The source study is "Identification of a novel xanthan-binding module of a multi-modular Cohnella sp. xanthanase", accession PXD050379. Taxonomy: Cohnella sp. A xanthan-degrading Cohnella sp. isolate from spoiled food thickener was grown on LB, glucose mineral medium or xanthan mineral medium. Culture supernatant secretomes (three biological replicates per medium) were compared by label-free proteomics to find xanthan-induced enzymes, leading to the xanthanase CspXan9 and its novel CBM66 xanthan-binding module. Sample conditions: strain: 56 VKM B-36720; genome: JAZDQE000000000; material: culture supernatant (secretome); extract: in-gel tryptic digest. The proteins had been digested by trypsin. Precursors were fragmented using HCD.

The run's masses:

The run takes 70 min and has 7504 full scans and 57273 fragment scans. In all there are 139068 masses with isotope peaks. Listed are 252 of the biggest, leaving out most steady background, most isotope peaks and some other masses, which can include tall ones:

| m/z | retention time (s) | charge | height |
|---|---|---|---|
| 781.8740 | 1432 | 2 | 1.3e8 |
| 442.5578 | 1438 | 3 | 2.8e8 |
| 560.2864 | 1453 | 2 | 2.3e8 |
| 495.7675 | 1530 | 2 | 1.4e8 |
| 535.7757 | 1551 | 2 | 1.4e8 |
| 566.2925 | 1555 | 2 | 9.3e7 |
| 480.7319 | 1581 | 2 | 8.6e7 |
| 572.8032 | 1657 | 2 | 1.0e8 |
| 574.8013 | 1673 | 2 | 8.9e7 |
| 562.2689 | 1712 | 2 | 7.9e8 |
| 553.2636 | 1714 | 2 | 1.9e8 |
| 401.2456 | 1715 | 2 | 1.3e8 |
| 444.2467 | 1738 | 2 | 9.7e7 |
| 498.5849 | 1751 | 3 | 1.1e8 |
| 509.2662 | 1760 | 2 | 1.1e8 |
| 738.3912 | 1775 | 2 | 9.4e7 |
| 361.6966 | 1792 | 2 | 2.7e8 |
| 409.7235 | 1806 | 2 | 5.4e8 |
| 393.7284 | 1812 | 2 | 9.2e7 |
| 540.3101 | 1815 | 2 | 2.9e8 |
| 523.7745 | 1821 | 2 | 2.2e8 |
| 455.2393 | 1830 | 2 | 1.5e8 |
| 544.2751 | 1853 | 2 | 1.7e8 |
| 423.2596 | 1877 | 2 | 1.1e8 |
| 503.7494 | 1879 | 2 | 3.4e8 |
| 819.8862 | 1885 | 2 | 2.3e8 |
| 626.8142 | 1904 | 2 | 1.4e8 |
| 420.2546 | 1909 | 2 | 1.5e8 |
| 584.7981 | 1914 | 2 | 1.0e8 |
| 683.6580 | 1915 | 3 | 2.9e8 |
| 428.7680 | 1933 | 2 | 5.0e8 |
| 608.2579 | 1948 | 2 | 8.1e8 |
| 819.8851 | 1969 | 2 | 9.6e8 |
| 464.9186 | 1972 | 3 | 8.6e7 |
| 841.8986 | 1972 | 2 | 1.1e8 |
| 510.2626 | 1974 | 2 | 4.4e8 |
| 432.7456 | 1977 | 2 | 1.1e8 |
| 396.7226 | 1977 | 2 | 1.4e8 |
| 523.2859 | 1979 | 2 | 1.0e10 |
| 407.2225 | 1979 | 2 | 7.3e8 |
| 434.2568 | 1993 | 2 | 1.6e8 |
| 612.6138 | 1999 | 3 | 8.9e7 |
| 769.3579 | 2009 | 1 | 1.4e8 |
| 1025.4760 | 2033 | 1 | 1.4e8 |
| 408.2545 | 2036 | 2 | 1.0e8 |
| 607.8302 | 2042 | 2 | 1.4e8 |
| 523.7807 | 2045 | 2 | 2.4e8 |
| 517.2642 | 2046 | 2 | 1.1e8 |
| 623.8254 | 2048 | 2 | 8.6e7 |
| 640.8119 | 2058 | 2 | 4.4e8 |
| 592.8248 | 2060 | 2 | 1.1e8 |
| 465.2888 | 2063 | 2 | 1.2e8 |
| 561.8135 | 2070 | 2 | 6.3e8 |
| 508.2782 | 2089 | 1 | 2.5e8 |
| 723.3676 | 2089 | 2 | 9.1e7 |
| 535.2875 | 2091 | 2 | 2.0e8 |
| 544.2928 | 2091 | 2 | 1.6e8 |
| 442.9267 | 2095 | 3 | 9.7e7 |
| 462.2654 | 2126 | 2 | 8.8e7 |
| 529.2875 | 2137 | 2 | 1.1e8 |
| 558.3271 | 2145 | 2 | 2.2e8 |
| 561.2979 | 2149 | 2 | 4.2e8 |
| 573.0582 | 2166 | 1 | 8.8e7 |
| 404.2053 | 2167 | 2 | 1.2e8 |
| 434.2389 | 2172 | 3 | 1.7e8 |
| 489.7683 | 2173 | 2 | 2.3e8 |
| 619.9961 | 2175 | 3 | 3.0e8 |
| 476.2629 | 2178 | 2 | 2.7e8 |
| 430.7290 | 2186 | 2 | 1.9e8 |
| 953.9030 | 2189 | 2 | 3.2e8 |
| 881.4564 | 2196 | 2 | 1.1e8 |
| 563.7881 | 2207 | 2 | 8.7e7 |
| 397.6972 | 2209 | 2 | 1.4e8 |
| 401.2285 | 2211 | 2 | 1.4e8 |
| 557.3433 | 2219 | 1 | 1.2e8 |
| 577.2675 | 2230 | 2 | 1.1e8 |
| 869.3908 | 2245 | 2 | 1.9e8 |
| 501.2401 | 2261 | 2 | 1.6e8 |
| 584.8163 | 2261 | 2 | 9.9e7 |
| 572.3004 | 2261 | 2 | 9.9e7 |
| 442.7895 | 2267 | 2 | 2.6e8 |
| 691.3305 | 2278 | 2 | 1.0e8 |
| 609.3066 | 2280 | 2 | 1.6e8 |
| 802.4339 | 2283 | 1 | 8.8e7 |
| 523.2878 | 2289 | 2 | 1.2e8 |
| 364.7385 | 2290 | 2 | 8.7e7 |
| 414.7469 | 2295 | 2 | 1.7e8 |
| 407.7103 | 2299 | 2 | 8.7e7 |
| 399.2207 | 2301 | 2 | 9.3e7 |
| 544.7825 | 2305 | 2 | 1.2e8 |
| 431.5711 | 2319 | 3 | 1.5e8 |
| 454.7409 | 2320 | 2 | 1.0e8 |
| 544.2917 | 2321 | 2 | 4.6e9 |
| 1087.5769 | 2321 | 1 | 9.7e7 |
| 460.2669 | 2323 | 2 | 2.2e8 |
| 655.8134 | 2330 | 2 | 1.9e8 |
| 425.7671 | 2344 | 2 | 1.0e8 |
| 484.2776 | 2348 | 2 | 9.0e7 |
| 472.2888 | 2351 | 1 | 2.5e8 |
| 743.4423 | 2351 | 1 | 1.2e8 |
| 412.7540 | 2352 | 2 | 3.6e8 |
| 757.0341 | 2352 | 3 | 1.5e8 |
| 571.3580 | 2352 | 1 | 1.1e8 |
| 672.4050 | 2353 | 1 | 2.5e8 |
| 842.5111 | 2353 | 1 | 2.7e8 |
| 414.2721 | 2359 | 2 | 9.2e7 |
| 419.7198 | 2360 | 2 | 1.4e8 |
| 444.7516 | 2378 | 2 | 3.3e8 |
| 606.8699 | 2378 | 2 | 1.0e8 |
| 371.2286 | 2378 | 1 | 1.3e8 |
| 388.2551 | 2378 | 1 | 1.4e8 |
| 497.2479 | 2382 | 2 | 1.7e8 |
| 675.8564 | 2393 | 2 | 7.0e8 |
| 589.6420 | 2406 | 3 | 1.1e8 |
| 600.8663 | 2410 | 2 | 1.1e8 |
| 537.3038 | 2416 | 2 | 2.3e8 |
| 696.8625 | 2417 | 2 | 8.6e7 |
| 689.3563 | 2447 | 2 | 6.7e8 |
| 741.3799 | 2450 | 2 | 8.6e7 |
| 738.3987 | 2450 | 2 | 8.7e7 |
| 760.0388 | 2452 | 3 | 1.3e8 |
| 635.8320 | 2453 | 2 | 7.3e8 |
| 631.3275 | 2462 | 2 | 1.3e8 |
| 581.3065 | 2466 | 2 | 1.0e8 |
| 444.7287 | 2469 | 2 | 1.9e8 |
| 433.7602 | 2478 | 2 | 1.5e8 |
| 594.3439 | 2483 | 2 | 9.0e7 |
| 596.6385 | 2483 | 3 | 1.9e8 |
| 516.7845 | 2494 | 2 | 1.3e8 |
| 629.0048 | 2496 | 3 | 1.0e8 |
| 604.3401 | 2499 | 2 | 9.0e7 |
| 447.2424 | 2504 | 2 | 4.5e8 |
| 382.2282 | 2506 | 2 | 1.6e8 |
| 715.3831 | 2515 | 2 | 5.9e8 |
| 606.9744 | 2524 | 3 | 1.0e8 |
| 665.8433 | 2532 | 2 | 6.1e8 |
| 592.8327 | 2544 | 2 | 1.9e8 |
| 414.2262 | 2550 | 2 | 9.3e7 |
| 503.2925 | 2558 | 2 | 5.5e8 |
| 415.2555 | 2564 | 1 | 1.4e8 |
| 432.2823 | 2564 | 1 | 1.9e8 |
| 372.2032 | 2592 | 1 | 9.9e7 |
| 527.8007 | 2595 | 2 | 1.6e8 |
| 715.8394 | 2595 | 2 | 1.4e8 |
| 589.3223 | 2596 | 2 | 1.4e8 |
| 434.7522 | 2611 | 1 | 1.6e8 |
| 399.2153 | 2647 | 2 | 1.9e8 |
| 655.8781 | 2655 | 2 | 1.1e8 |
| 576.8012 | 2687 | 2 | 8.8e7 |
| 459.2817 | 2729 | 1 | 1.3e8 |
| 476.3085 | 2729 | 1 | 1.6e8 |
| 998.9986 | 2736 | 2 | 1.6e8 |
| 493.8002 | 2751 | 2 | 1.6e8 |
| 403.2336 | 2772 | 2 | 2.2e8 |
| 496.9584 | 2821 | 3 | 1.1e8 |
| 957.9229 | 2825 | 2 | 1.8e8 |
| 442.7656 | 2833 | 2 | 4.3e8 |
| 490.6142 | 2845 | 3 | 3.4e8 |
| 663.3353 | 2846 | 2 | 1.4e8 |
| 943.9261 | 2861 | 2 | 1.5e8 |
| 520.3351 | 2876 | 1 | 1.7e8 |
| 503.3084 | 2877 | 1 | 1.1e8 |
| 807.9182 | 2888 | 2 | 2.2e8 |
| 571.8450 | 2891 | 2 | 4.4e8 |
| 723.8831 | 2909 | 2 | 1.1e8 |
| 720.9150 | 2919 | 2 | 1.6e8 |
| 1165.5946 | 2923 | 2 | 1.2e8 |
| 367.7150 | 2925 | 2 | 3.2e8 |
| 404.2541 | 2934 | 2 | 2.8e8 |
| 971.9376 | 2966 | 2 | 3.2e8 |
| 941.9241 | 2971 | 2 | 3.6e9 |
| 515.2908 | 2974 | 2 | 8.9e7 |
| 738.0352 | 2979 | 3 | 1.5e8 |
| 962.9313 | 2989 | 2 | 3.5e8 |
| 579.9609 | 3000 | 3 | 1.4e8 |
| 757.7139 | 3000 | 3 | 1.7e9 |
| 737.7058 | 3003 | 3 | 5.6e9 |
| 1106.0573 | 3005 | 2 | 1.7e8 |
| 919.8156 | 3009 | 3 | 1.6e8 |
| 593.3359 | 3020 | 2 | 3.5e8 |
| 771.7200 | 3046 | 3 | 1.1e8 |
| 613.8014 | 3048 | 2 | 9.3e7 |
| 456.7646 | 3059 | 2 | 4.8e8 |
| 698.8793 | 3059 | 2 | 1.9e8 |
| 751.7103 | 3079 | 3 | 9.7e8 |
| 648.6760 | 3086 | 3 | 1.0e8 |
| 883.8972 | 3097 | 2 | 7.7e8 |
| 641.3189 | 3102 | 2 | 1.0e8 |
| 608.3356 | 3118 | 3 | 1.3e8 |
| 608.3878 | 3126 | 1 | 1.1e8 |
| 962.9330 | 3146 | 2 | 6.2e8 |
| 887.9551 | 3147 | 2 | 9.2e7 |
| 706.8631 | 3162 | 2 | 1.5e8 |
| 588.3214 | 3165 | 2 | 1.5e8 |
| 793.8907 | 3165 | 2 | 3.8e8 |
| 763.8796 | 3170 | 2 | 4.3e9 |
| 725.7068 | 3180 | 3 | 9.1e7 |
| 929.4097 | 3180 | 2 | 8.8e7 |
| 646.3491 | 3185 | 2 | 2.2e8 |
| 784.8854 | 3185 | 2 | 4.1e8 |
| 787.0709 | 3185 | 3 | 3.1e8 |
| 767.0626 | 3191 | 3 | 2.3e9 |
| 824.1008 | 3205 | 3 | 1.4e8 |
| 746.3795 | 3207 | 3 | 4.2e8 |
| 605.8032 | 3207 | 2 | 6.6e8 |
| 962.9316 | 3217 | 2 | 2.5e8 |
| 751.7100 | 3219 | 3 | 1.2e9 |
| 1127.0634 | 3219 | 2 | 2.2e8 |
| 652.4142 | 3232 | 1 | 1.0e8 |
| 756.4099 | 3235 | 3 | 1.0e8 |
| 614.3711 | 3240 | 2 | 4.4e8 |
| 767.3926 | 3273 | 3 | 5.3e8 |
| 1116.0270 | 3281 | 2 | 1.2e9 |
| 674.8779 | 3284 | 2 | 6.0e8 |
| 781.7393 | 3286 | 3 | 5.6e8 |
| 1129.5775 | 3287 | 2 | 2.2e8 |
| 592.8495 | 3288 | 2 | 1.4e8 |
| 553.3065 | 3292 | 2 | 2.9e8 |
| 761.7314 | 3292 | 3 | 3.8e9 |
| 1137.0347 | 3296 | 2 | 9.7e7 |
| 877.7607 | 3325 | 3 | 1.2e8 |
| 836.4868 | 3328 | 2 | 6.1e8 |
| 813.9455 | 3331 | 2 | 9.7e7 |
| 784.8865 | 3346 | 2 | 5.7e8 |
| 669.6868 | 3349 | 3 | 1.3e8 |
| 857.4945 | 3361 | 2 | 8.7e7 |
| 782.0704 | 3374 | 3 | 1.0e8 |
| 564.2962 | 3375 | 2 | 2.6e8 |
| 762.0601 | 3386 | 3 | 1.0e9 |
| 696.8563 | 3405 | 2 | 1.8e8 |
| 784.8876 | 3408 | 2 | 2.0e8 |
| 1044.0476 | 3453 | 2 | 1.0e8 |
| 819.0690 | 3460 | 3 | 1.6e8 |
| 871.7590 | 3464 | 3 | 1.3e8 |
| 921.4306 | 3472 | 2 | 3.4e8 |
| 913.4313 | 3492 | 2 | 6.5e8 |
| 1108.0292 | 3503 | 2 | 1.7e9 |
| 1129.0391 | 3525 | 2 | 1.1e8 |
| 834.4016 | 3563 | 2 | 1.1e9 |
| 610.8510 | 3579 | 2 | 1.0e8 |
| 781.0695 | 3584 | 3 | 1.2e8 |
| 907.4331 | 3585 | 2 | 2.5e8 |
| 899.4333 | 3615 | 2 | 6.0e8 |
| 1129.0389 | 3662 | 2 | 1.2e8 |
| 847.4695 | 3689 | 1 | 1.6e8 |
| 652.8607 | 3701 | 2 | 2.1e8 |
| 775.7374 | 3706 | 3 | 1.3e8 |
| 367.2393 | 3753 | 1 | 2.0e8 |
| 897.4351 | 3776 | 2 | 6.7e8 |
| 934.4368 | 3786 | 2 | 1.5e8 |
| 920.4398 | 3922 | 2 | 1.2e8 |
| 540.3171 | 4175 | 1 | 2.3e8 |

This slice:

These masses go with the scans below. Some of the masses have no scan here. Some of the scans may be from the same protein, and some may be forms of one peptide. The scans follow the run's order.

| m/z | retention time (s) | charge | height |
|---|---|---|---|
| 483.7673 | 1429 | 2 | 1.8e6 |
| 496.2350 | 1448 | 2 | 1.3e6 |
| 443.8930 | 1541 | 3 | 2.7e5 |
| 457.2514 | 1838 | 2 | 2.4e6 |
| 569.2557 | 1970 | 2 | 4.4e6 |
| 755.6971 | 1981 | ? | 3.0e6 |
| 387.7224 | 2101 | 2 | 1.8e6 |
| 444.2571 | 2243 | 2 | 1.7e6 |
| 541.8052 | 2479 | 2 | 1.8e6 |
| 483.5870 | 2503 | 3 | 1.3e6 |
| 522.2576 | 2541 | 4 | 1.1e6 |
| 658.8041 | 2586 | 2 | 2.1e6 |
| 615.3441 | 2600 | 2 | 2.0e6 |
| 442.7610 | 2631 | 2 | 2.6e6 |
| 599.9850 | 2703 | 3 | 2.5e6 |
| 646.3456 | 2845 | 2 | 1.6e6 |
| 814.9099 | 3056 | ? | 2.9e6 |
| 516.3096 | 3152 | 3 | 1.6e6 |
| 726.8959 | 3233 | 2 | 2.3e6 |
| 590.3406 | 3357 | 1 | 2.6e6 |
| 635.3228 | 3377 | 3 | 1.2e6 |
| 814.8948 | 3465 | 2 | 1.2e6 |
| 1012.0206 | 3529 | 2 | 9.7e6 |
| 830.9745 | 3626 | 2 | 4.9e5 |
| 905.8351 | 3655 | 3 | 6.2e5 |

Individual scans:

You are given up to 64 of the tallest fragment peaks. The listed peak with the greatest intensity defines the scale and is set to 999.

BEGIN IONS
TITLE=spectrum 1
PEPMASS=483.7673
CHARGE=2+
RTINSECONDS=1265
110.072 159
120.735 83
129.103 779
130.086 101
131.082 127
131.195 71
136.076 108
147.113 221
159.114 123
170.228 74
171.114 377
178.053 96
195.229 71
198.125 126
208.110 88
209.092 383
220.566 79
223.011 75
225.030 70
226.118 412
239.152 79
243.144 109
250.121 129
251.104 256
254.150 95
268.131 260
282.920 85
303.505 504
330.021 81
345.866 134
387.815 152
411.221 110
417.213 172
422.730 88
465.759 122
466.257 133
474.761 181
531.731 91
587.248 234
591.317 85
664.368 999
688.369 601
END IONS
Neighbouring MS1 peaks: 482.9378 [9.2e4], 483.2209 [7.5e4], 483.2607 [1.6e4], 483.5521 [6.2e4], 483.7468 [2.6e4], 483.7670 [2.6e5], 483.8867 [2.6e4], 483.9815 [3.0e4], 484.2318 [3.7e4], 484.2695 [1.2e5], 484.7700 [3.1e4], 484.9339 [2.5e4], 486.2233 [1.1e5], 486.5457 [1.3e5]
Fragment matches: nothing assigned
Peptide call: not identified

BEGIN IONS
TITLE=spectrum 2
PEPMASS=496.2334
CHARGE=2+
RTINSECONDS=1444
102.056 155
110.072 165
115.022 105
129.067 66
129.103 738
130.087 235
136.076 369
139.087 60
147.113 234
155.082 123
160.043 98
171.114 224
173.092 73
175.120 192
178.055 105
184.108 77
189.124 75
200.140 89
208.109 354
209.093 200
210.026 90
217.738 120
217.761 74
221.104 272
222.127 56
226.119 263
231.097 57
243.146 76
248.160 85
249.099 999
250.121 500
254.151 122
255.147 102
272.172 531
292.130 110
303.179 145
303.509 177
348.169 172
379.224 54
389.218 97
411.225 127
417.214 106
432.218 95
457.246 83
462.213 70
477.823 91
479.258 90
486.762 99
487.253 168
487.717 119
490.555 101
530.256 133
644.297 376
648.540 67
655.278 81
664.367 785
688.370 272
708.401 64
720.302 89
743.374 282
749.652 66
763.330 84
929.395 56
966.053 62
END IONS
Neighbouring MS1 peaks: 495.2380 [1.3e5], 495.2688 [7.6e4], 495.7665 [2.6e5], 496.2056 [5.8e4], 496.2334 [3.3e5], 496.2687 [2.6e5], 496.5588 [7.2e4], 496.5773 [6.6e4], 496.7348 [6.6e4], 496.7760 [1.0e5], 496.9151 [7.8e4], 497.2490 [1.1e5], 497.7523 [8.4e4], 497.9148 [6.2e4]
Fragment matches: 102.06 Imm-E; 110.07 Imm-H; 175.12 y1; 221.10 a2; 249.10 b2; 255.15 y2-NH3; 272.17 y2; 348.17 b3; 462.21 b4; 487.72 parent-NH3++; 530.26 y4; 644.30 y5; 720.30 b6; 743.37 y6
Peptide call: [Gln->pyro-Glu]-QHVNEEPR
Confidence in the match: 99%
Protein: YqzM family protein (KB449_05155, A0ABT6TER7, Cohnella hashimotonis)

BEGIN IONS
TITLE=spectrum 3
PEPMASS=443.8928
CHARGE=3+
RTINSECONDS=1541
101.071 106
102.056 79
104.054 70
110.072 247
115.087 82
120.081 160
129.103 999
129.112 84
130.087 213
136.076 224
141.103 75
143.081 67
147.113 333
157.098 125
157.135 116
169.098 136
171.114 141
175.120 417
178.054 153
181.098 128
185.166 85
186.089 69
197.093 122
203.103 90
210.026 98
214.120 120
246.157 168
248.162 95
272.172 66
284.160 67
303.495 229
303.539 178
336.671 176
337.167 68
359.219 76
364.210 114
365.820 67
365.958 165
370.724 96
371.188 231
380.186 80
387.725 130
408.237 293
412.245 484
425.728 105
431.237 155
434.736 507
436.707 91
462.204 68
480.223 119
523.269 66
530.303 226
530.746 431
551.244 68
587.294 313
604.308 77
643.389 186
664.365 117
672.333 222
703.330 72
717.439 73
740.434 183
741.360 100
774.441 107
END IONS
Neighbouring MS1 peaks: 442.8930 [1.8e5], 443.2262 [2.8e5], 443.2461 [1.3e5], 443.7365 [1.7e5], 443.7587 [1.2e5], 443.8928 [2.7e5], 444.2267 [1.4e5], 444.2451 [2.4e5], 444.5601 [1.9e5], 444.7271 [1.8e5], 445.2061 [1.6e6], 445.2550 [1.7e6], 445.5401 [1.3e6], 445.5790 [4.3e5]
Fragment matches: 102.06 Imm-E; 104.05 Imm-M; 110.07 Imm-H; 129.10 a2; 129.11 Imm-R; 157.10 b2; 175.12 y1; 371.19 y6++; 436.71 y7++; 480.22 y8++; 530.75 y9++; 587.29 y10++; 604.31 y5; 741.36 y6
Peptide call: GVITSMHDEKGR
Confidence in the match: 99%
Protein: Pseudouridine synthase (KB449_10725, A0ABT6TFG1, Cohnella hashimotonis)

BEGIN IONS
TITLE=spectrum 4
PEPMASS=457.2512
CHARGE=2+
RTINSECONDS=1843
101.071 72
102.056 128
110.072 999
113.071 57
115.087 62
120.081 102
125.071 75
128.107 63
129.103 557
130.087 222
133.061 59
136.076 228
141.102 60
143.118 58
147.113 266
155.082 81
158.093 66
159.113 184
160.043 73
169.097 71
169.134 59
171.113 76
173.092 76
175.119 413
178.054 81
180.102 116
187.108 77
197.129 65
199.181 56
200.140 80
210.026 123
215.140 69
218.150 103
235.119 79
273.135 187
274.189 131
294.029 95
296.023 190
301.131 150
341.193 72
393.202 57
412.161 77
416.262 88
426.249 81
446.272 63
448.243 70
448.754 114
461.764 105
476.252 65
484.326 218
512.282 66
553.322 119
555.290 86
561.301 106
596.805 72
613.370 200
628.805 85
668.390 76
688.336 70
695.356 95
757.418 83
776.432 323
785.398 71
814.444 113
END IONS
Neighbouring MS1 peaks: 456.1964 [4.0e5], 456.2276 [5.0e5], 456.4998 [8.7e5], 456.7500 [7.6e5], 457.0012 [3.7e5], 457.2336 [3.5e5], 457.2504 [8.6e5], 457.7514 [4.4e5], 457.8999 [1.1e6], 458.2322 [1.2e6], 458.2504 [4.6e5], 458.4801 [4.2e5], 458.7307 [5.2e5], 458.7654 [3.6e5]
Fragment matches: 102.06 Imm-E; 110.07 Imm-H; 136.08 Imm-Y; 158.09 y1-NH3; 175.12 y1; 273.14 a2; 274.19 y2; 301.13 b2; 412.16 b3-H2O; 448.24 parent-H2O++; 484.33 y4; 613.37 y5; 776.43 y6
Peptide call: HYEPLVR
Confidence in the match: 98%
Protein: Sigma-70 family RNA polymerase sigma factor (KB449_21710, A0ABT6TL45, Cohnella hashimotonis)

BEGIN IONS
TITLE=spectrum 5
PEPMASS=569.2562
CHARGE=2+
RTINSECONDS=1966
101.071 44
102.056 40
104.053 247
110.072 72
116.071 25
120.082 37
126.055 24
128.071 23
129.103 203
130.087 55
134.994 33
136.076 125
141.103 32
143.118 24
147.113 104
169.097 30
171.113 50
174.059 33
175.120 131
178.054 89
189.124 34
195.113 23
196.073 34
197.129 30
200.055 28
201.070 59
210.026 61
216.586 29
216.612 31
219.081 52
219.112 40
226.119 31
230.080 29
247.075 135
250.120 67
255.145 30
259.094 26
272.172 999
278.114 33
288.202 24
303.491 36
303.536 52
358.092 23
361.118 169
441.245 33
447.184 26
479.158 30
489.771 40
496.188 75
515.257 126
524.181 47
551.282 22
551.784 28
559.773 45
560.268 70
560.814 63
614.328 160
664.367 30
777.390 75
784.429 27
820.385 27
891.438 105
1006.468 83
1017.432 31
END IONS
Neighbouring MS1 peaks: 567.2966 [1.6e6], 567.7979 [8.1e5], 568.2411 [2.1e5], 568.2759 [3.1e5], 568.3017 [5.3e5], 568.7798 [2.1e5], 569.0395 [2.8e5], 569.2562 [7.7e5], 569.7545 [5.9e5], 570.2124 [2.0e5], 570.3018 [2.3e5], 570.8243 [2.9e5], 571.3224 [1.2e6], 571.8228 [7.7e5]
Fragment matches: 101.07 Imm-Q; 104.05 Imm-M; 136.08 Imm-Y; 175.12 y1; 219.08 a2; 230.08 int(DN); 247.08 b2; 250.12 int(NY-CO); 255.15 y2-NH3; 272.17 y2; 278.11 int(NY); 361.12 b3; 496.19 a4; 515.26 y4; 524.18 b4; 614.33 y5; 777.39 y6; 891.44 y7; 1006.47 y8
Peptide call: MDNYVQDPR
Confidence in the match: 99%
Protein: YqzM family protein (KB449_05155, A0ABT6TER7, Cohnella hashimotonis)

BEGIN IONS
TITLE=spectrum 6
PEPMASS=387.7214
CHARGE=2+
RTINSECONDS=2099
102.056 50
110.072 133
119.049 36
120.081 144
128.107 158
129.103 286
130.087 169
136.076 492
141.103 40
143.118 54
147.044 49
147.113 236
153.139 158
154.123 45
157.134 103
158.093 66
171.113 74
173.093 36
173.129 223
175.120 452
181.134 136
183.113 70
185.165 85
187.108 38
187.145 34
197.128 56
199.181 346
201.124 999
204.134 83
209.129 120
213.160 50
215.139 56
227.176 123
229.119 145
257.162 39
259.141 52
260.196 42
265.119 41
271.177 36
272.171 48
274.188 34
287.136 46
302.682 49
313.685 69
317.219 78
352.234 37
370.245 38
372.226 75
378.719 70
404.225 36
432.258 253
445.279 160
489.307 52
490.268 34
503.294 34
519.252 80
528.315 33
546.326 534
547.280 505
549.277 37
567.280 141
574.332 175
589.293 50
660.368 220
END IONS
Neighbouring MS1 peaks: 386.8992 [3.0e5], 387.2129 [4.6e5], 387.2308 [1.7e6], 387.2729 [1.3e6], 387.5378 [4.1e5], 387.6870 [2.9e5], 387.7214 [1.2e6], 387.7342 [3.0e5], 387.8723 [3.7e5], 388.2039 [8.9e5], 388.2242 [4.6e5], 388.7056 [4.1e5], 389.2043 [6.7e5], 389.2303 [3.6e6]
Fragment matches: 129.10 y1-H2O; 130.09 y1-NH3; 147.11 y1; 201.12 a2; 229.12 b2; 260.20 y2; 287.14 int(GATG); 317.22 y3; 378.72 parent-H2O++; 489.31 y5; 528.32 y6-H2O; 546.33 y6
Peptide call: LDGATGLK
Confidence in the match: 75%
Lower-ranked matches: none of these (25%)
Protein: Carbohydrate ABC transporter membrane protein 1 (CUT1 family) (DFP98_1267, A0A3D9INL8, Cohnella phaseoli), if the peptide is right

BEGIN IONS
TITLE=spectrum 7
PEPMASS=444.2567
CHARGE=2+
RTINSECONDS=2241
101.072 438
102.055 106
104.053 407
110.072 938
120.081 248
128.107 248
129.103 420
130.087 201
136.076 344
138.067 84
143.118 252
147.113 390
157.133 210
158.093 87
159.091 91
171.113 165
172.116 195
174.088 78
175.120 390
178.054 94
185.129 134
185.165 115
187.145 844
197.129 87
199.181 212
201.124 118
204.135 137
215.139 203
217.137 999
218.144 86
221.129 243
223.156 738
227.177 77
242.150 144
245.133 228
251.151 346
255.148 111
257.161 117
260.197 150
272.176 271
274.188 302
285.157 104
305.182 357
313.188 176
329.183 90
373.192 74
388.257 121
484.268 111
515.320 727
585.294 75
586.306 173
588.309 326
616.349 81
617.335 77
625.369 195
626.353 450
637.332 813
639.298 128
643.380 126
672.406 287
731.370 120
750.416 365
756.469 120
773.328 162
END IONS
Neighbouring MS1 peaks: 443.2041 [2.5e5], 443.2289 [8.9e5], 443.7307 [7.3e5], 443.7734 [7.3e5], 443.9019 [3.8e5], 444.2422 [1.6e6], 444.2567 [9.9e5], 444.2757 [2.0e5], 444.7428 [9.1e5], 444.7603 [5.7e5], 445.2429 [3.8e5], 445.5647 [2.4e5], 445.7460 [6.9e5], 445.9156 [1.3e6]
Fragment matches: 101.07 Imm-Q; 104.05 Imm-M; 129.10 y1-H2O; 130.09 y1-NH3; 147.11 y1; 201.12 y4-NH3++; 204.14 y2; 217.14 a2; 245.13 b2; 305.18 y3; 313.19 y6-H2O++; 373.19 b3; 515.32 y5; 625.37 y6-H2O; 626.35 y6-NH3; 643.38 y6; 756.47 y7
Peptide call: MLQPITGK
Confidence in the match: 95%
Protein: Spore coat protein (KB449_06650, A0ABT6TE75, Cohnella hashimotonis)

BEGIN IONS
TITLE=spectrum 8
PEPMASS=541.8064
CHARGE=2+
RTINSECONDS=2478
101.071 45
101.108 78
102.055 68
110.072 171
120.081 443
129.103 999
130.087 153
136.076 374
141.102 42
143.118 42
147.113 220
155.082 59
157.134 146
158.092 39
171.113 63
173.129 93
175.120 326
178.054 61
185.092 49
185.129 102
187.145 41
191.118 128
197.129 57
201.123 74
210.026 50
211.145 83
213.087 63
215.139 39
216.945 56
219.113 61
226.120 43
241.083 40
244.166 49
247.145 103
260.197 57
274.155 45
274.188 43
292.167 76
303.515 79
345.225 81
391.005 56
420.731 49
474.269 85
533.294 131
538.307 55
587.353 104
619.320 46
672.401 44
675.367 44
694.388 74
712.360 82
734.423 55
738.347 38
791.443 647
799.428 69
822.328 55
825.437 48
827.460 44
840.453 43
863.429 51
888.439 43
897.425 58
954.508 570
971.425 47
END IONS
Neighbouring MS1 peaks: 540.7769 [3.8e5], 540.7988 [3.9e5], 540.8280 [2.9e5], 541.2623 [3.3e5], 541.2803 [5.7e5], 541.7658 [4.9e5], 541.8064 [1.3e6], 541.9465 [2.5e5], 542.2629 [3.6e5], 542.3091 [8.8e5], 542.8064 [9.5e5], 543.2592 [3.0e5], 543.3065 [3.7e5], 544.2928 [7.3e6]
Fragment matches: 101.11 a1; 102.06 Imm-E; 120.08 Imm-F; 136.08 Imm-Y; 143.12 int(AV-CO); 158.09 y1-NH3; 171.11 int(AV); 175.12 y1; 274.16 b2-H2O; 274.19 y2; 292.17 b2; 345.23 y3; 474.27 y4; 533.29 parent-NH3++; 587.35 y5; 734.42 y6; 791.44 y7; 954.51 y8
Peptide call: KYGFIEAVR
Confidence in the match: 99%
Protein: Pyridoxal 5'-phosphate synthase subunit PdxT (pdxT, A0ABT6TS31, Cohnella hashimotonis)

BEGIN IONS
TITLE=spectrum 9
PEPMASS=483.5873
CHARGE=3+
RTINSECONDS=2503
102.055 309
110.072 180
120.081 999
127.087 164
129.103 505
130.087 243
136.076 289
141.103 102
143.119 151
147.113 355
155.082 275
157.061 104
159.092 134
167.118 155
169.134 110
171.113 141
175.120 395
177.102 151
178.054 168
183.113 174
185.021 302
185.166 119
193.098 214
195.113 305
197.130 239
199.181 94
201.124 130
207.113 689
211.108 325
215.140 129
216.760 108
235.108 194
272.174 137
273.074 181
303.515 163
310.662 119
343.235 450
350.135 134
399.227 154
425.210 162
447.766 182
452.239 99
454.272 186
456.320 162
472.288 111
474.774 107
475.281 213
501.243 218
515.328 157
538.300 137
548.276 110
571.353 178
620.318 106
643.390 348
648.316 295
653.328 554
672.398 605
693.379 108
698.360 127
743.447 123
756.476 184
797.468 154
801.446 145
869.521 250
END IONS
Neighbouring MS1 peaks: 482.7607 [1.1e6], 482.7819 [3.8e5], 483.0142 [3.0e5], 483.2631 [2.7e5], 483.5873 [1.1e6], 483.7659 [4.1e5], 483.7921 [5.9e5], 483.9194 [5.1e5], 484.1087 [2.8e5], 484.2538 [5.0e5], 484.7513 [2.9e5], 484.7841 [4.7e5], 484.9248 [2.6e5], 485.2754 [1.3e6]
Fragment matches: 102.06 Imm-E; 120.08 Imm-F; 129.10 y1-H2O; 130.09 y1-NH3; 147.11 y1; 343.24 y3; 456.32 y4; 501.24 b4; 571.35 y5; 620.32 a5; 648.32 b5; 672.40 y6; 801.45 y7
Peptide call: QRESFETDLPVK
Confidence in the match: 95%
Protein: Pyridoxal 5'-phosphate synthase subunit PdxT (pdxT, A0ABT6TS31, Cohnella hashimotonis)

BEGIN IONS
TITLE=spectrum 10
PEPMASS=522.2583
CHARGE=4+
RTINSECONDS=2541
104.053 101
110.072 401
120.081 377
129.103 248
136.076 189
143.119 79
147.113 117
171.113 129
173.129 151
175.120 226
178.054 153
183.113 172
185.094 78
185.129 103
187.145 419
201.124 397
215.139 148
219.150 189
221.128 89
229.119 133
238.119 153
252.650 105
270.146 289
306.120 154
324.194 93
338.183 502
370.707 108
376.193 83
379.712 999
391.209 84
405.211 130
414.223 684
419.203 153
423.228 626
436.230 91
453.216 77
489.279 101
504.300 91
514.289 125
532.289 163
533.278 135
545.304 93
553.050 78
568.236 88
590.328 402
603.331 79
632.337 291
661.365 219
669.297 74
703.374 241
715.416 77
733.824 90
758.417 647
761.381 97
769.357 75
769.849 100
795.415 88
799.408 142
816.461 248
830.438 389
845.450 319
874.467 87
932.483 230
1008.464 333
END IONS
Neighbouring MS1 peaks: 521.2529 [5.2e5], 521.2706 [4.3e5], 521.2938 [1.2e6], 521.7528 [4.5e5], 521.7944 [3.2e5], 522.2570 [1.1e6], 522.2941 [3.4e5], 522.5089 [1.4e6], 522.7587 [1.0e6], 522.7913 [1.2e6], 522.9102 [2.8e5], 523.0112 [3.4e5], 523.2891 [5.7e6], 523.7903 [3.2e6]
Fragment matches: 110.07 Imm-H; 136.08 Imm-Y; 175.12 y1; 306.12 b3-NH3; 338.18 y2; 419.20 b4-NH3; 436.23 b4; 453.22 y3; 532.29 b5-NH3; 568.24 y4; 603.33 b6-NH3; 733.82 y12++; 761.38 b8-NH3; 769.36 y13++; 1008.46 y8
Peptide call: QGHLLAASYHPELTDDYR
Confidence in the match: 90%
Protein: Pyridoxal 5'-phosphate synthase subunit PdxT (pdxT, A0ABT6TS31, Cohnella hashimotonis)

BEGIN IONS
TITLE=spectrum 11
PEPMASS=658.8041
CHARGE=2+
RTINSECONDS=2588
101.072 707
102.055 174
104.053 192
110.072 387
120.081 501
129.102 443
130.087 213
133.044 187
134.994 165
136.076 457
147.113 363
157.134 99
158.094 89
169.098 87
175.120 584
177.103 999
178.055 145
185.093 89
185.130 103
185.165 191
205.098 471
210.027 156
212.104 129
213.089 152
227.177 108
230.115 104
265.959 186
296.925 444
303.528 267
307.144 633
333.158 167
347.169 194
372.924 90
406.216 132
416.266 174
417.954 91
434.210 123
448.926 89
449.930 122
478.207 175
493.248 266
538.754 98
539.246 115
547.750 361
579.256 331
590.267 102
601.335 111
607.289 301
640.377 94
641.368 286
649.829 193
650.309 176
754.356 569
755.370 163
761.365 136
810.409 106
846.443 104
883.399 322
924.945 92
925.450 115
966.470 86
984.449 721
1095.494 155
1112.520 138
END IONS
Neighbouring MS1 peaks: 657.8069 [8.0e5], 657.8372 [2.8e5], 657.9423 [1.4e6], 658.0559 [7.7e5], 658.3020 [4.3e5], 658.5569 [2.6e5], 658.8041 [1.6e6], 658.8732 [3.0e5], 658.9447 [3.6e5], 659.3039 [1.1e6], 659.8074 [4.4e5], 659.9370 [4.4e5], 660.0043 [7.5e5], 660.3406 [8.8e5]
Fragment matches: 101.07 Imm-Q; 102.06 Imm-E; 120.08 Imm-F; 129.10 y1-H2O; 130.09 y1-NH3; 133.04 Imm-C(cam); 147.11 y1; 177.10 a2; 205.10 b2; 212.10 int(QT-H2O); 230.12 int(QT); 307.14 y2; 333.16 b3; 406.22 y3; 434.21 b4; 493.25 y4; 547.75 y9-H2O++; 590.27 y5-NH3; 607.29 y5; 754.36 y6; 883.40 y7; 984.45 y8; 1095.49 y9-NH3; 1112.52 y9
Peptide call: GFQTEFNSVC[Carbamidomethyl]K
Confidence in the match: 99%
Protein: ASCH domain-containing protein (KB449_25210, A0ABT6TNE9, Cohnella hashimotonis)
Further peaks fit a co-eluting peptide: RLETTC[Carbamidomethyl]IYVTHDQTEAMTMGDR [z=4] - 175.12 y1; 347.17 y3; 478.21 y4; 579.26 y5; 601.34 b5; 761.37 b6

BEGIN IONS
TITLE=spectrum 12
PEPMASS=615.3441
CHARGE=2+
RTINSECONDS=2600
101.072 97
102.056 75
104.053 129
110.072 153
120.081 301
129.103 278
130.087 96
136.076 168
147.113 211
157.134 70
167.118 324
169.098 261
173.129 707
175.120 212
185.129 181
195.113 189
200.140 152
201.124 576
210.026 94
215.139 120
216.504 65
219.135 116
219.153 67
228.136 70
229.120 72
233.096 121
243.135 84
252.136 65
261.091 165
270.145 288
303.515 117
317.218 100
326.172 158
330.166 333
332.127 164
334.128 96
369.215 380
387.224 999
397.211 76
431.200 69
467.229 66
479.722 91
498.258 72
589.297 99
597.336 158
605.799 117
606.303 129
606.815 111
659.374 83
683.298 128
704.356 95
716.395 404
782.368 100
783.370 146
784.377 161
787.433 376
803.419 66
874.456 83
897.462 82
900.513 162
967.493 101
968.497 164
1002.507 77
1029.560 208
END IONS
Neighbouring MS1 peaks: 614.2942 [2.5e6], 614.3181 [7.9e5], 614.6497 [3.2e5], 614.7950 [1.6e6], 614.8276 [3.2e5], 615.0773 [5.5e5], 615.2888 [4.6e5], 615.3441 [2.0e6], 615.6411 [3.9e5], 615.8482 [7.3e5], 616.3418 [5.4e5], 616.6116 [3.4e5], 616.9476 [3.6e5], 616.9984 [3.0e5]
Fragment matches: 102.06 Imm-E; 129.10 y1-H2O; 130.09 y1-NH3; 147.11 y1; 173.13 a2; 201.12 b2; 228.14 int(GVA); 317.22 y3; 330.17 b3; 659.37 y7; 716.40 y8; 787.43 y9; 900.51 y10; 1029.56 y11
Peptide call: SIELAGGEGVAVK
Confidence in the match: 99%
Protein: Pyridoxal 5'-phosphate synthase subunit PdxT (pdxT, A0ABT6TS31, Cohnella hashimotonis)

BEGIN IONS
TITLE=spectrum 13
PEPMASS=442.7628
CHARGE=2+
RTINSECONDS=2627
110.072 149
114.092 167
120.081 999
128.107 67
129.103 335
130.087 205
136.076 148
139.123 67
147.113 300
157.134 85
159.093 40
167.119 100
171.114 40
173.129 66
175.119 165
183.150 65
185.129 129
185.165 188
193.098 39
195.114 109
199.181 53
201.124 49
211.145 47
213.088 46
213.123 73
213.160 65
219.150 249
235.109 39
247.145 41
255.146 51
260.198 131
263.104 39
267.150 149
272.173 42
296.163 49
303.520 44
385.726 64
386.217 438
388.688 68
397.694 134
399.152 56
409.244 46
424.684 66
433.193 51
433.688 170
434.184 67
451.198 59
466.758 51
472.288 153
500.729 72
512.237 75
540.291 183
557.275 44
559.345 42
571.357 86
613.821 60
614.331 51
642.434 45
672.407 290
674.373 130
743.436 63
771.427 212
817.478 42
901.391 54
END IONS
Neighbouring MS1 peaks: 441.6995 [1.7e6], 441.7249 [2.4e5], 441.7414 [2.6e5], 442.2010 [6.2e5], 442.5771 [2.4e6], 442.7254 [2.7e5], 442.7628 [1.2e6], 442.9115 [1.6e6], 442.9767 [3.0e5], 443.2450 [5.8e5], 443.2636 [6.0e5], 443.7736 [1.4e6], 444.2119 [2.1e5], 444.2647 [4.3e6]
Fragment matches: 129.10 y1-H2O; 130.09 y1-NH3; 147.11 y1; 183.15 a2; 211.15 b2; 260.20 y2; 386.22 y7++; 399.15 int(PDDA); 512.24 b5; 559.35 y5; 674.37 y6; 771.43 y7
Peptide call: LPDDAILK
Confidence in the match: 90%
Protein: Sigma-70 family RNA polymerase sigma factor (KB449_21710, A0ABT6TL45, Cohnella hashimotonis)

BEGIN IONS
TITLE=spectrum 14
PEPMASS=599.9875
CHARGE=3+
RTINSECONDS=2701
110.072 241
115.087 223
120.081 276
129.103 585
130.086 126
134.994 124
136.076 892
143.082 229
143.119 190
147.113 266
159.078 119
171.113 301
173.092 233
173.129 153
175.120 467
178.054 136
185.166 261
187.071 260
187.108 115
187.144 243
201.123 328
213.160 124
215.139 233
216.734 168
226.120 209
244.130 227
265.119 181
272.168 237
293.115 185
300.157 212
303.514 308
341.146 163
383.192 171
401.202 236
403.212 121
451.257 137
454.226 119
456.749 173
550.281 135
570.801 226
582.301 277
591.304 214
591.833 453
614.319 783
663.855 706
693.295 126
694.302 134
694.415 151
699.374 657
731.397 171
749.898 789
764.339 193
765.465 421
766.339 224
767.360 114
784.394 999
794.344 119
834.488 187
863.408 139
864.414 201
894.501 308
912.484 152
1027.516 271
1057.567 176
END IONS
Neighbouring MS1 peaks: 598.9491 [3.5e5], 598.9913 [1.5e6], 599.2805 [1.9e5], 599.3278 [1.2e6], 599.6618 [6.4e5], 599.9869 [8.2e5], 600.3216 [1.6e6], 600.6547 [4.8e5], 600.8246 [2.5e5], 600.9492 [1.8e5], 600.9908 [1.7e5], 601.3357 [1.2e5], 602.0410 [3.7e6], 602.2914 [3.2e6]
Fragment matches: 110.07 Imm-H; 120.08 Imm-F; 143.12 int(AV-CO); 159.08 a2; 171.11 int(AV); 173.09 int(TA); 173.13 int(SI-CO); 175.12 y1; 187.07 b2; 187.11 int(VS); 187.14 int(IT-CO); 201.12 int(SI); 215.14 int(IT); 244.13 int(DK); 300.16 b3; 383.19 b4-H2O; 401.20 b4; 403.21 y3; 454.23 b5-H2O; 456.75 y7++; 550.28 y4; 570.80 y9++; 614.32 y10++; 663.86 y11++; 699.37 y12++; 749.90 y13++; 767.36 y6-NH3; 784.39 y6; 912.48 y7; 1027.52 y8
Peptide call: ADITAVSIDKPHFMPR
Confidence in the match: 99%
Protein: 5-methylthioadenosine/S-adenosylhomocysteine deaminase (mtaD, A0ABT6TFB0, Cohnella hashimotonis)

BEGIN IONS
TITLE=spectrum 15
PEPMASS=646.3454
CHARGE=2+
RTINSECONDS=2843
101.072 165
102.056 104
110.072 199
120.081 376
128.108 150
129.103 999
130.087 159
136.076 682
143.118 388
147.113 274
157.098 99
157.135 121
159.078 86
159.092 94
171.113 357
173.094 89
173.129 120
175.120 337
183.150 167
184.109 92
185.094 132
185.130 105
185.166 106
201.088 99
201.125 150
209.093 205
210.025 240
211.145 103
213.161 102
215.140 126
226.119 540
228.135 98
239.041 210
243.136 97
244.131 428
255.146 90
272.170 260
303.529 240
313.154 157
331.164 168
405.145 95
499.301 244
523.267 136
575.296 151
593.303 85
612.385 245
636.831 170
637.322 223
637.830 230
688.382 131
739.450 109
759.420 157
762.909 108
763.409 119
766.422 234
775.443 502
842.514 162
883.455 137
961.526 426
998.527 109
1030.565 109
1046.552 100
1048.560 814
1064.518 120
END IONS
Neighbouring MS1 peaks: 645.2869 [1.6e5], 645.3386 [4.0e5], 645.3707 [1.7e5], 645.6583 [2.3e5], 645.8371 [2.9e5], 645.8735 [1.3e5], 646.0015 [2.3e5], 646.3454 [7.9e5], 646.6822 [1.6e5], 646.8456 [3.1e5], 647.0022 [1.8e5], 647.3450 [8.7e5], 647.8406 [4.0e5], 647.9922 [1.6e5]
Fragment matches: 101.07 Imm-Q; 136.08 Imm-Y; 159.09 Imm-W; 175.12 y1; 226.12 b2-H2O; 244.13 b2; 255.15 y2-NH3; 272.17 y2; 313.15 b3-H2O; 331.16 b3; 499.30 y4; 612.39 y5; 637.83 parent-NH3++; 775.44 y6; 961.53 y7; 1030.57 y8-H2O; 1048.56 y8
Peptide call: DKSWYIQVPR
Confidence in the match: 99%
Protein: Sigma-70 family RNA polymerase sigma factor (KB449_21710, A0ABT6TL45, Cohnella hashimotonis)

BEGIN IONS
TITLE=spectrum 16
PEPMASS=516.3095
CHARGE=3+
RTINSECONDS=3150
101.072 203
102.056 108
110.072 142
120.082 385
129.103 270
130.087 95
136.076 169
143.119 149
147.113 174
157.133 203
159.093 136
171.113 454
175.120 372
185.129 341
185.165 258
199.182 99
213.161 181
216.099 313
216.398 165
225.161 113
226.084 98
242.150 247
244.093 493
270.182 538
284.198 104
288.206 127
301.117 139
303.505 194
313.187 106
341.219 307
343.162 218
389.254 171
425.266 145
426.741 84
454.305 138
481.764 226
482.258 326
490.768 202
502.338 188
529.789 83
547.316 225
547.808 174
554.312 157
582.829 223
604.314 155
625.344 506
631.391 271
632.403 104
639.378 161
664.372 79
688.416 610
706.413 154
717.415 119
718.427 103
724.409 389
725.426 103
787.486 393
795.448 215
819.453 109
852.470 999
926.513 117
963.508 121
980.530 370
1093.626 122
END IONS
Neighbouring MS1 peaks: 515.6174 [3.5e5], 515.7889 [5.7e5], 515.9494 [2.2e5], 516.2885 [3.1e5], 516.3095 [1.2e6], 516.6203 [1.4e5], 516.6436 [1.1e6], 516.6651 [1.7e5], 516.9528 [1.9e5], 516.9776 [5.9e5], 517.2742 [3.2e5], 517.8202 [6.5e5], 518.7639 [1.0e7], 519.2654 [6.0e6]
Fragment matches: 101.07 Imm-Q; 102.06 Imm-E; 110.07 Imm-H; 143.12 a2; 157.13 int(LA-CO); 171.11 b2; 175.12 y1; 185.13 int(LA); 185.17 int(VL-CO); 213.16 int(VL); 242.15 int(LQ); 270.18 b3; 284.20 int(VLA); 288.21 y2; 313.19 int(ALQ); 341.22 int(GVLA); 425.27 y3; 426.74 y8++; 454.31 b5; 481.76 y9-H2O++; 482.26 y9-NH3++; 490.77 y9++; 547.32 y10++; 554.31 y4; 582.83 y11++; 625.34 y5; 639.38 y12++; 706.41 y6-H2O; 717.42 y14++; 724.41 y6; 795.45 y7; 852.47 y8; 963.51 y9-NH3; 980.53 y9; 1093.63 y10
Peptide call: IGVLALQGAVAEHIR
Confidence in the match: 99%
Protein: Pyridoxal 5'-phosphate synthase subunit PdxT (pdxT, A0ABT6TS31, Cohnella hashimotonis)

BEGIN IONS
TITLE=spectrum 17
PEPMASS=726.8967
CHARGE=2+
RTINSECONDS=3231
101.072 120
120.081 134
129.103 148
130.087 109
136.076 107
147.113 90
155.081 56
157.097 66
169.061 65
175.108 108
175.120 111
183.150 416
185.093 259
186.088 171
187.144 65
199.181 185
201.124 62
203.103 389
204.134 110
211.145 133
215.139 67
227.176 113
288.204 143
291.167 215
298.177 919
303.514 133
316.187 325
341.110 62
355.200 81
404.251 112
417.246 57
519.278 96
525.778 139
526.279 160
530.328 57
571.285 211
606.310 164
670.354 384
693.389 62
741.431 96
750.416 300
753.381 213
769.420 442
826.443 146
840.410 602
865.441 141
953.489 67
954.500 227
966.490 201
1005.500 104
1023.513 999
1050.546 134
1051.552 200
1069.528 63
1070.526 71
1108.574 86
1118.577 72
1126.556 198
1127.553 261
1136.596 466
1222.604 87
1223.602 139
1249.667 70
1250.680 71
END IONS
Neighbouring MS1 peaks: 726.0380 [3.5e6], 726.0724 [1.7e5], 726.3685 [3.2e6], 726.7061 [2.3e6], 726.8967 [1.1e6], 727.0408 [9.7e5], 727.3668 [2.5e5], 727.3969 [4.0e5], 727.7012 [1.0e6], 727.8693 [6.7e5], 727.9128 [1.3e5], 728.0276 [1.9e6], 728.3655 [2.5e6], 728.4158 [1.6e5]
Fragment matches: nothing assigned
Peptide call: not identified

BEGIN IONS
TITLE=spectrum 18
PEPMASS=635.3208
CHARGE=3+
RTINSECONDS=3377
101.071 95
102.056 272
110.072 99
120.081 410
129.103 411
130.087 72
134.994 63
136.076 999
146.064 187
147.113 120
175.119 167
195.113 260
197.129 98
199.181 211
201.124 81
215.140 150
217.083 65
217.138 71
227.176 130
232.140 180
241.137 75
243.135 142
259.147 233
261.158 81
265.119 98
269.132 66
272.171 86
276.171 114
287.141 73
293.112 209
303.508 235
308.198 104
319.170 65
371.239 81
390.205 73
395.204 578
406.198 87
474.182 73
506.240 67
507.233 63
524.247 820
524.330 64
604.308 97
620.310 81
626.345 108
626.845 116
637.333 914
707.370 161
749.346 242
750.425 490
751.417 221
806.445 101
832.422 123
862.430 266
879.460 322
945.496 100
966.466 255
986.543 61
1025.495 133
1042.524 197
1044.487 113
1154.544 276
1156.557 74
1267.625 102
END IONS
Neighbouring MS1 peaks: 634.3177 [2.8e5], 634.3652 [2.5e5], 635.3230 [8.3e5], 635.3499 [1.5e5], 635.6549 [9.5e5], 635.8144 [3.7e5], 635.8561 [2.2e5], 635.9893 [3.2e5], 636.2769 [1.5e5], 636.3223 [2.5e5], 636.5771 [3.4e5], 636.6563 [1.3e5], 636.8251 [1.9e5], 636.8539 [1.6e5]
Fragment matches: 101.07 Imm-Q; 102.06 Imm-E; 120.08 Imm-F; 136.08 Imm-Y; 175.12 y1; 199.18 int(LL-CO); 215.14 int(EL-CO); 217.08 int(SE); 227.18 int(LL); 232.14 y2; 243.14 int(EL); 259.15 b2-NH3; 265.12 int(YE-CO); 276.17 b2; 293.11 int(YE); 319.17 y5++; 395.20 y3; 406.20 int(ELY); 474.18 int(SEQE); 506.24 y4-H2O; 524.25 y4; 620.31 b5; 637.33 y5; 749.35 b6; 862.43 b7; 879.46 y7; 1025.50 b8; 1042.52 y8; 1154.54 b9; 1267.63 b10
Peptide call: FKSEQELYELLEYGR
Confidence in the match: 99%
Protein: ASCH domain-containing protein (KB449_25210, A0ABT6TNE9, Cohnella hashimotonis)

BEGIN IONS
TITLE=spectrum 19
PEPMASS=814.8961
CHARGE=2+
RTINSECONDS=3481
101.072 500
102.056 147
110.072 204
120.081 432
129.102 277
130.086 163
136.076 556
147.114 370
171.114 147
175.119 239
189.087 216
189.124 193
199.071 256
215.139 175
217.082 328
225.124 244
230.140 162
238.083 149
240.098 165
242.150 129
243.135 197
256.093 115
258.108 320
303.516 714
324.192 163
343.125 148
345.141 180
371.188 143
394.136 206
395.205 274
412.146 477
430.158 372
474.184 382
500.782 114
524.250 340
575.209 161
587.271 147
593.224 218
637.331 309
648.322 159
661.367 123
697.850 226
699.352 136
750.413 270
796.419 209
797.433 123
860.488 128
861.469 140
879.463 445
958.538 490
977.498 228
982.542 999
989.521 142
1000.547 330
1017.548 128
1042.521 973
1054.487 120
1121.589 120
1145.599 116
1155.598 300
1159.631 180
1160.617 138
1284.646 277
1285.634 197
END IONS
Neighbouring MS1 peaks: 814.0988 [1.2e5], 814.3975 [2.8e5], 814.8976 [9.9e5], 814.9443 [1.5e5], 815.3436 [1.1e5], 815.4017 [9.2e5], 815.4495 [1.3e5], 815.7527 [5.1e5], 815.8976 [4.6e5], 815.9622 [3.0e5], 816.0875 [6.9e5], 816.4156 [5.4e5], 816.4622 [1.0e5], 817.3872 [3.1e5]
Compared with scan 18, the neutral mass is about 275.16 Da lighter. Recurring here: that scan's y1, y3, y4, y5, y7 and y8. Moved by the same mass: scan 18's b5 to 345.14 (b3 here), b6 to 474.18 (b4 here), b7 to 587.27 (b5 here).
Fragment matches: 101.07 Imm-Q; 102.06 Imm-E; 136.08 Imm-Y; 175.12 y1; 189.09 a2; 199.07 b2-H2O; 217.08 b2; 345.14 b3; 395.21 y3; 474.18 b4; 524.25 y4; 587.27 b5; 637.33 y5; 697.85 y11-H2O++; 750.41 y6; 879.46 y7; 1042.52 y8; 1155.60 y9; 1284.65 y10
Peptide call: SEQELYELLEYGR
Confidence in the match: 99%
Protein: ASCH domain-containing protein (KB449_25210, A0ABT6TNE9, Cohnella hashimotonis)

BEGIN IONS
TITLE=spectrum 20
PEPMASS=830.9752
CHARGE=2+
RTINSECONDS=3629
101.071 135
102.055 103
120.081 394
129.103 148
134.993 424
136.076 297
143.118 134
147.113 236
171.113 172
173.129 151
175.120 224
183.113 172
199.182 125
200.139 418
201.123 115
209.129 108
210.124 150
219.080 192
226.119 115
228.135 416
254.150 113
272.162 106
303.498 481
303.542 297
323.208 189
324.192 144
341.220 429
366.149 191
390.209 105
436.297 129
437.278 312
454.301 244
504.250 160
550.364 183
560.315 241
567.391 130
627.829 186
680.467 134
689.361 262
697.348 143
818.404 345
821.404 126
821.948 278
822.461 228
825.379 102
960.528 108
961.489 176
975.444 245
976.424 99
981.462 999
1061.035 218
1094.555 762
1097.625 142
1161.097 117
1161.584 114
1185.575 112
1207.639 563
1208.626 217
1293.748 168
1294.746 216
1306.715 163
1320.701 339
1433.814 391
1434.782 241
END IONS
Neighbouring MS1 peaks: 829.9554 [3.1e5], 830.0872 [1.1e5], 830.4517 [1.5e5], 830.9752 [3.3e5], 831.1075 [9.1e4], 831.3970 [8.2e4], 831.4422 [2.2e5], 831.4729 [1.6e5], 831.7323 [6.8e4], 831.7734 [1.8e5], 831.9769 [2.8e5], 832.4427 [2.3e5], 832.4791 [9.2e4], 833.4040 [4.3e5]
Fragment matches: 101.07 a1; 102.06 Imm-E; 136.08 Imm-Y; 143.12 int(GL-CO); 171.11 int(GL); 173.13 int(LS-CO); 175.12 y1; 183.11 int(LS-H2O); 200.14 a2; 201.12 int(LS); 210.12 b2-H2O; 228.14 b2; 323.21 b3-H2O; 324.19 b3-NH3; 341.22 b3; 390.21 y3; 436.30 b4-H2O; 437.28 b4-NH3; 454.30 b4; 550.36 b5-NH3; 560.32 y5; 567.39 b5; 680.47 b6; 689.36 y6; 818.40 y7; 822.46 parent-NH3++; 981.46 y8; 1094.56 y9; 1207.64 y10; 1320.70 y11; 1433.81 y12
Peptide call: QVLLLLYEEGLSQR
Confidence in the match: 90%
Protein: Sigma-70 family RNA polymerase sigma factor (KB449_21710, A0ABT6TL45, Cohnella hashimotonis)

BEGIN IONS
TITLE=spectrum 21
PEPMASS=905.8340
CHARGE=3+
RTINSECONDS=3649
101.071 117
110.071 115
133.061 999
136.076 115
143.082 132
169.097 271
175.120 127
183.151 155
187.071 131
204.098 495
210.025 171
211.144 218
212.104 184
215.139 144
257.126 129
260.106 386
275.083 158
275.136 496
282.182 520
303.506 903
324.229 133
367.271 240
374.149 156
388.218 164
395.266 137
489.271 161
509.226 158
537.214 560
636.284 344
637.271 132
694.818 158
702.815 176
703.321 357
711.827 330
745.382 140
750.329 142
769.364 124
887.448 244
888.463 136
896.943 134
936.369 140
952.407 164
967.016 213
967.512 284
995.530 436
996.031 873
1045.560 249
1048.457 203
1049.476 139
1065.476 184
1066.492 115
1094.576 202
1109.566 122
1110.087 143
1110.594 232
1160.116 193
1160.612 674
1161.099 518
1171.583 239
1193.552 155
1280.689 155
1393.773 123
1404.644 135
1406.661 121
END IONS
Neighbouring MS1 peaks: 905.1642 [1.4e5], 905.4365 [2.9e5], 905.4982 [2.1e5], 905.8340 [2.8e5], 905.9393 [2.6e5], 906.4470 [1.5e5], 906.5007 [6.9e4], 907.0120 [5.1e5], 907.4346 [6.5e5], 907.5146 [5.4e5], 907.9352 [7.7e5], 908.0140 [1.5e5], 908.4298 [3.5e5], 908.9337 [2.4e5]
Fragment matches: 136.08 Imm-Y; 169.10 b2; 175.12 y1; 282.18 b3; 367.27 a4; 395.27 b4; 967.02 y17++; 967.51 y17++ iso1; 995.53 y18++; 996.03 y18++ iso1; 1094.58 y9; 1160.12 y21++; 1160.61 y21++ iso1; 1280.69 y11; 1393.77 y12
Peptide call: APLITEVGPDVEVLSVYKDEIVTAR via the M+2 peak
Confidence in the match: 90%
Protein: Pyridoxal 5'-phosphate synthase subunit PdxT (pdxT, A0ABT6TS31, Cohnella hashimotonis)

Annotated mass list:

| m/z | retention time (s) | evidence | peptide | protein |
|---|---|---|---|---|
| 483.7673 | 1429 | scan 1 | unlabelled | - |
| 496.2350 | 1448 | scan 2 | [Gln->pyro-Glu]-QHVNEEPR | YqzM family protein (A0ABT6TER7) |
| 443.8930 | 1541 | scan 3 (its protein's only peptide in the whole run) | GVITSMHDEKGR | Pseudouridine synthase (A0ABT6TFG1) (rests on one peptide) |
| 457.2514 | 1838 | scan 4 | HYEPLVR | Sigma-70 family RNA polymerase sigma factor (A0ABT6TL45) |
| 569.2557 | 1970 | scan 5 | MDNYVQDPR | YqzM family protein (A0ABT6TER7) |
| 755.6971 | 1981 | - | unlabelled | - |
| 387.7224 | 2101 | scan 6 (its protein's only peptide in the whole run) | LDGATGLK (uncertain) | Carbohydrate ABC transporter membrane protein 1 (CUT1 family) (A0A3D9INL8), if the peptide is right (rests on one peptide) |
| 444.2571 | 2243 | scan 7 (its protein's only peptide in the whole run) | MLQPITGK | Spore coat protein (A0ABT6TE75) (rests on one peptide) |
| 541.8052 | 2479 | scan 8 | KYGFIEAVR | pdxT |
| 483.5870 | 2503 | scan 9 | QRESFETDLPVK | pdxT |
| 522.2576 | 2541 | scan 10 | QGHLLAASYHPELTDDYR | pdxT |
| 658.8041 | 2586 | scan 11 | GFQTEFNSVC[Carbamidomethyl]K | ASCH domain-containing protein (A0ABT6TNE9) |
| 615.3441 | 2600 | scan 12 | SIELAGGEGVAVK | pdxT |
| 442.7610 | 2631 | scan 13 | LPDDAILK | Sigma-70 family RNA polymerase sigma factor (A0ABT6TL45) |
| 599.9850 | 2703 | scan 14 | ADITAVSIDKPHFMPR | mtaD |
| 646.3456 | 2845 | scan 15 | DKSWYIQVPR | Sigma-70 family RNA polymerase sigma factor (A0ABT6TL45) |
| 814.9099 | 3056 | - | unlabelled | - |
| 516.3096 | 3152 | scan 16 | IGVLALQGAVAEHIR | pdxT |
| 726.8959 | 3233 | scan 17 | unlabelled | - |
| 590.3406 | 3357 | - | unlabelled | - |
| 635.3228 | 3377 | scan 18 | FKSEQELYELLEYGR | ASCH domain-containing protein (A0ABT6TNE9) |
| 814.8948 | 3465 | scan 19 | SEQELYELLEYGR | ASCH domain-containing protein (A0ABT6TNE9) |
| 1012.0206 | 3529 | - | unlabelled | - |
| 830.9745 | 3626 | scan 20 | QVLLLLYEEGLSQR | Sigma-70 family RNA polymerase sigma factor (A0ABT6TL45) |
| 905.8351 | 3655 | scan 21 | APLITEVGPDVEVLSVYKDEIVTAR via the M+2 peak | pdxT |

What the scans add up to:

- Scans 2 and 5: 2 peptides of YqzM family protein (KB449_05155, A0ABT6TER7, Cohnella hashimotonis). These scans cover residues 1-17 of its 49 residues.
- Scans 4, 13, 15 and 20: 4 peptides of Sigma-70 family RNA polymerase sigma factor (KB449_21710, A0ABT6TL45, Cohnella hashimotonis). These scans cover residues 9-16, 35-41, 99-108 and 209-222 of its 260 residues.
- Scans 8, 9, 10, 12, 16 and 21: 6 peptides of Pyridoxal 5'-phosphate synthase subunit PdxT (pdxT, A0ABT6TS31, Cohnella hashimotonis). These scans cover residues 3-30, 57-65, 111-122 and 135-177 of its 193 residues.
- Scans 11, 18 and 19: 3 peptides of ASCH domain-containing protein (KB449_25210, A0ABT6TNE9, Cohnella hashimotonis). These scans cover residues 2-27 of its 106 residues.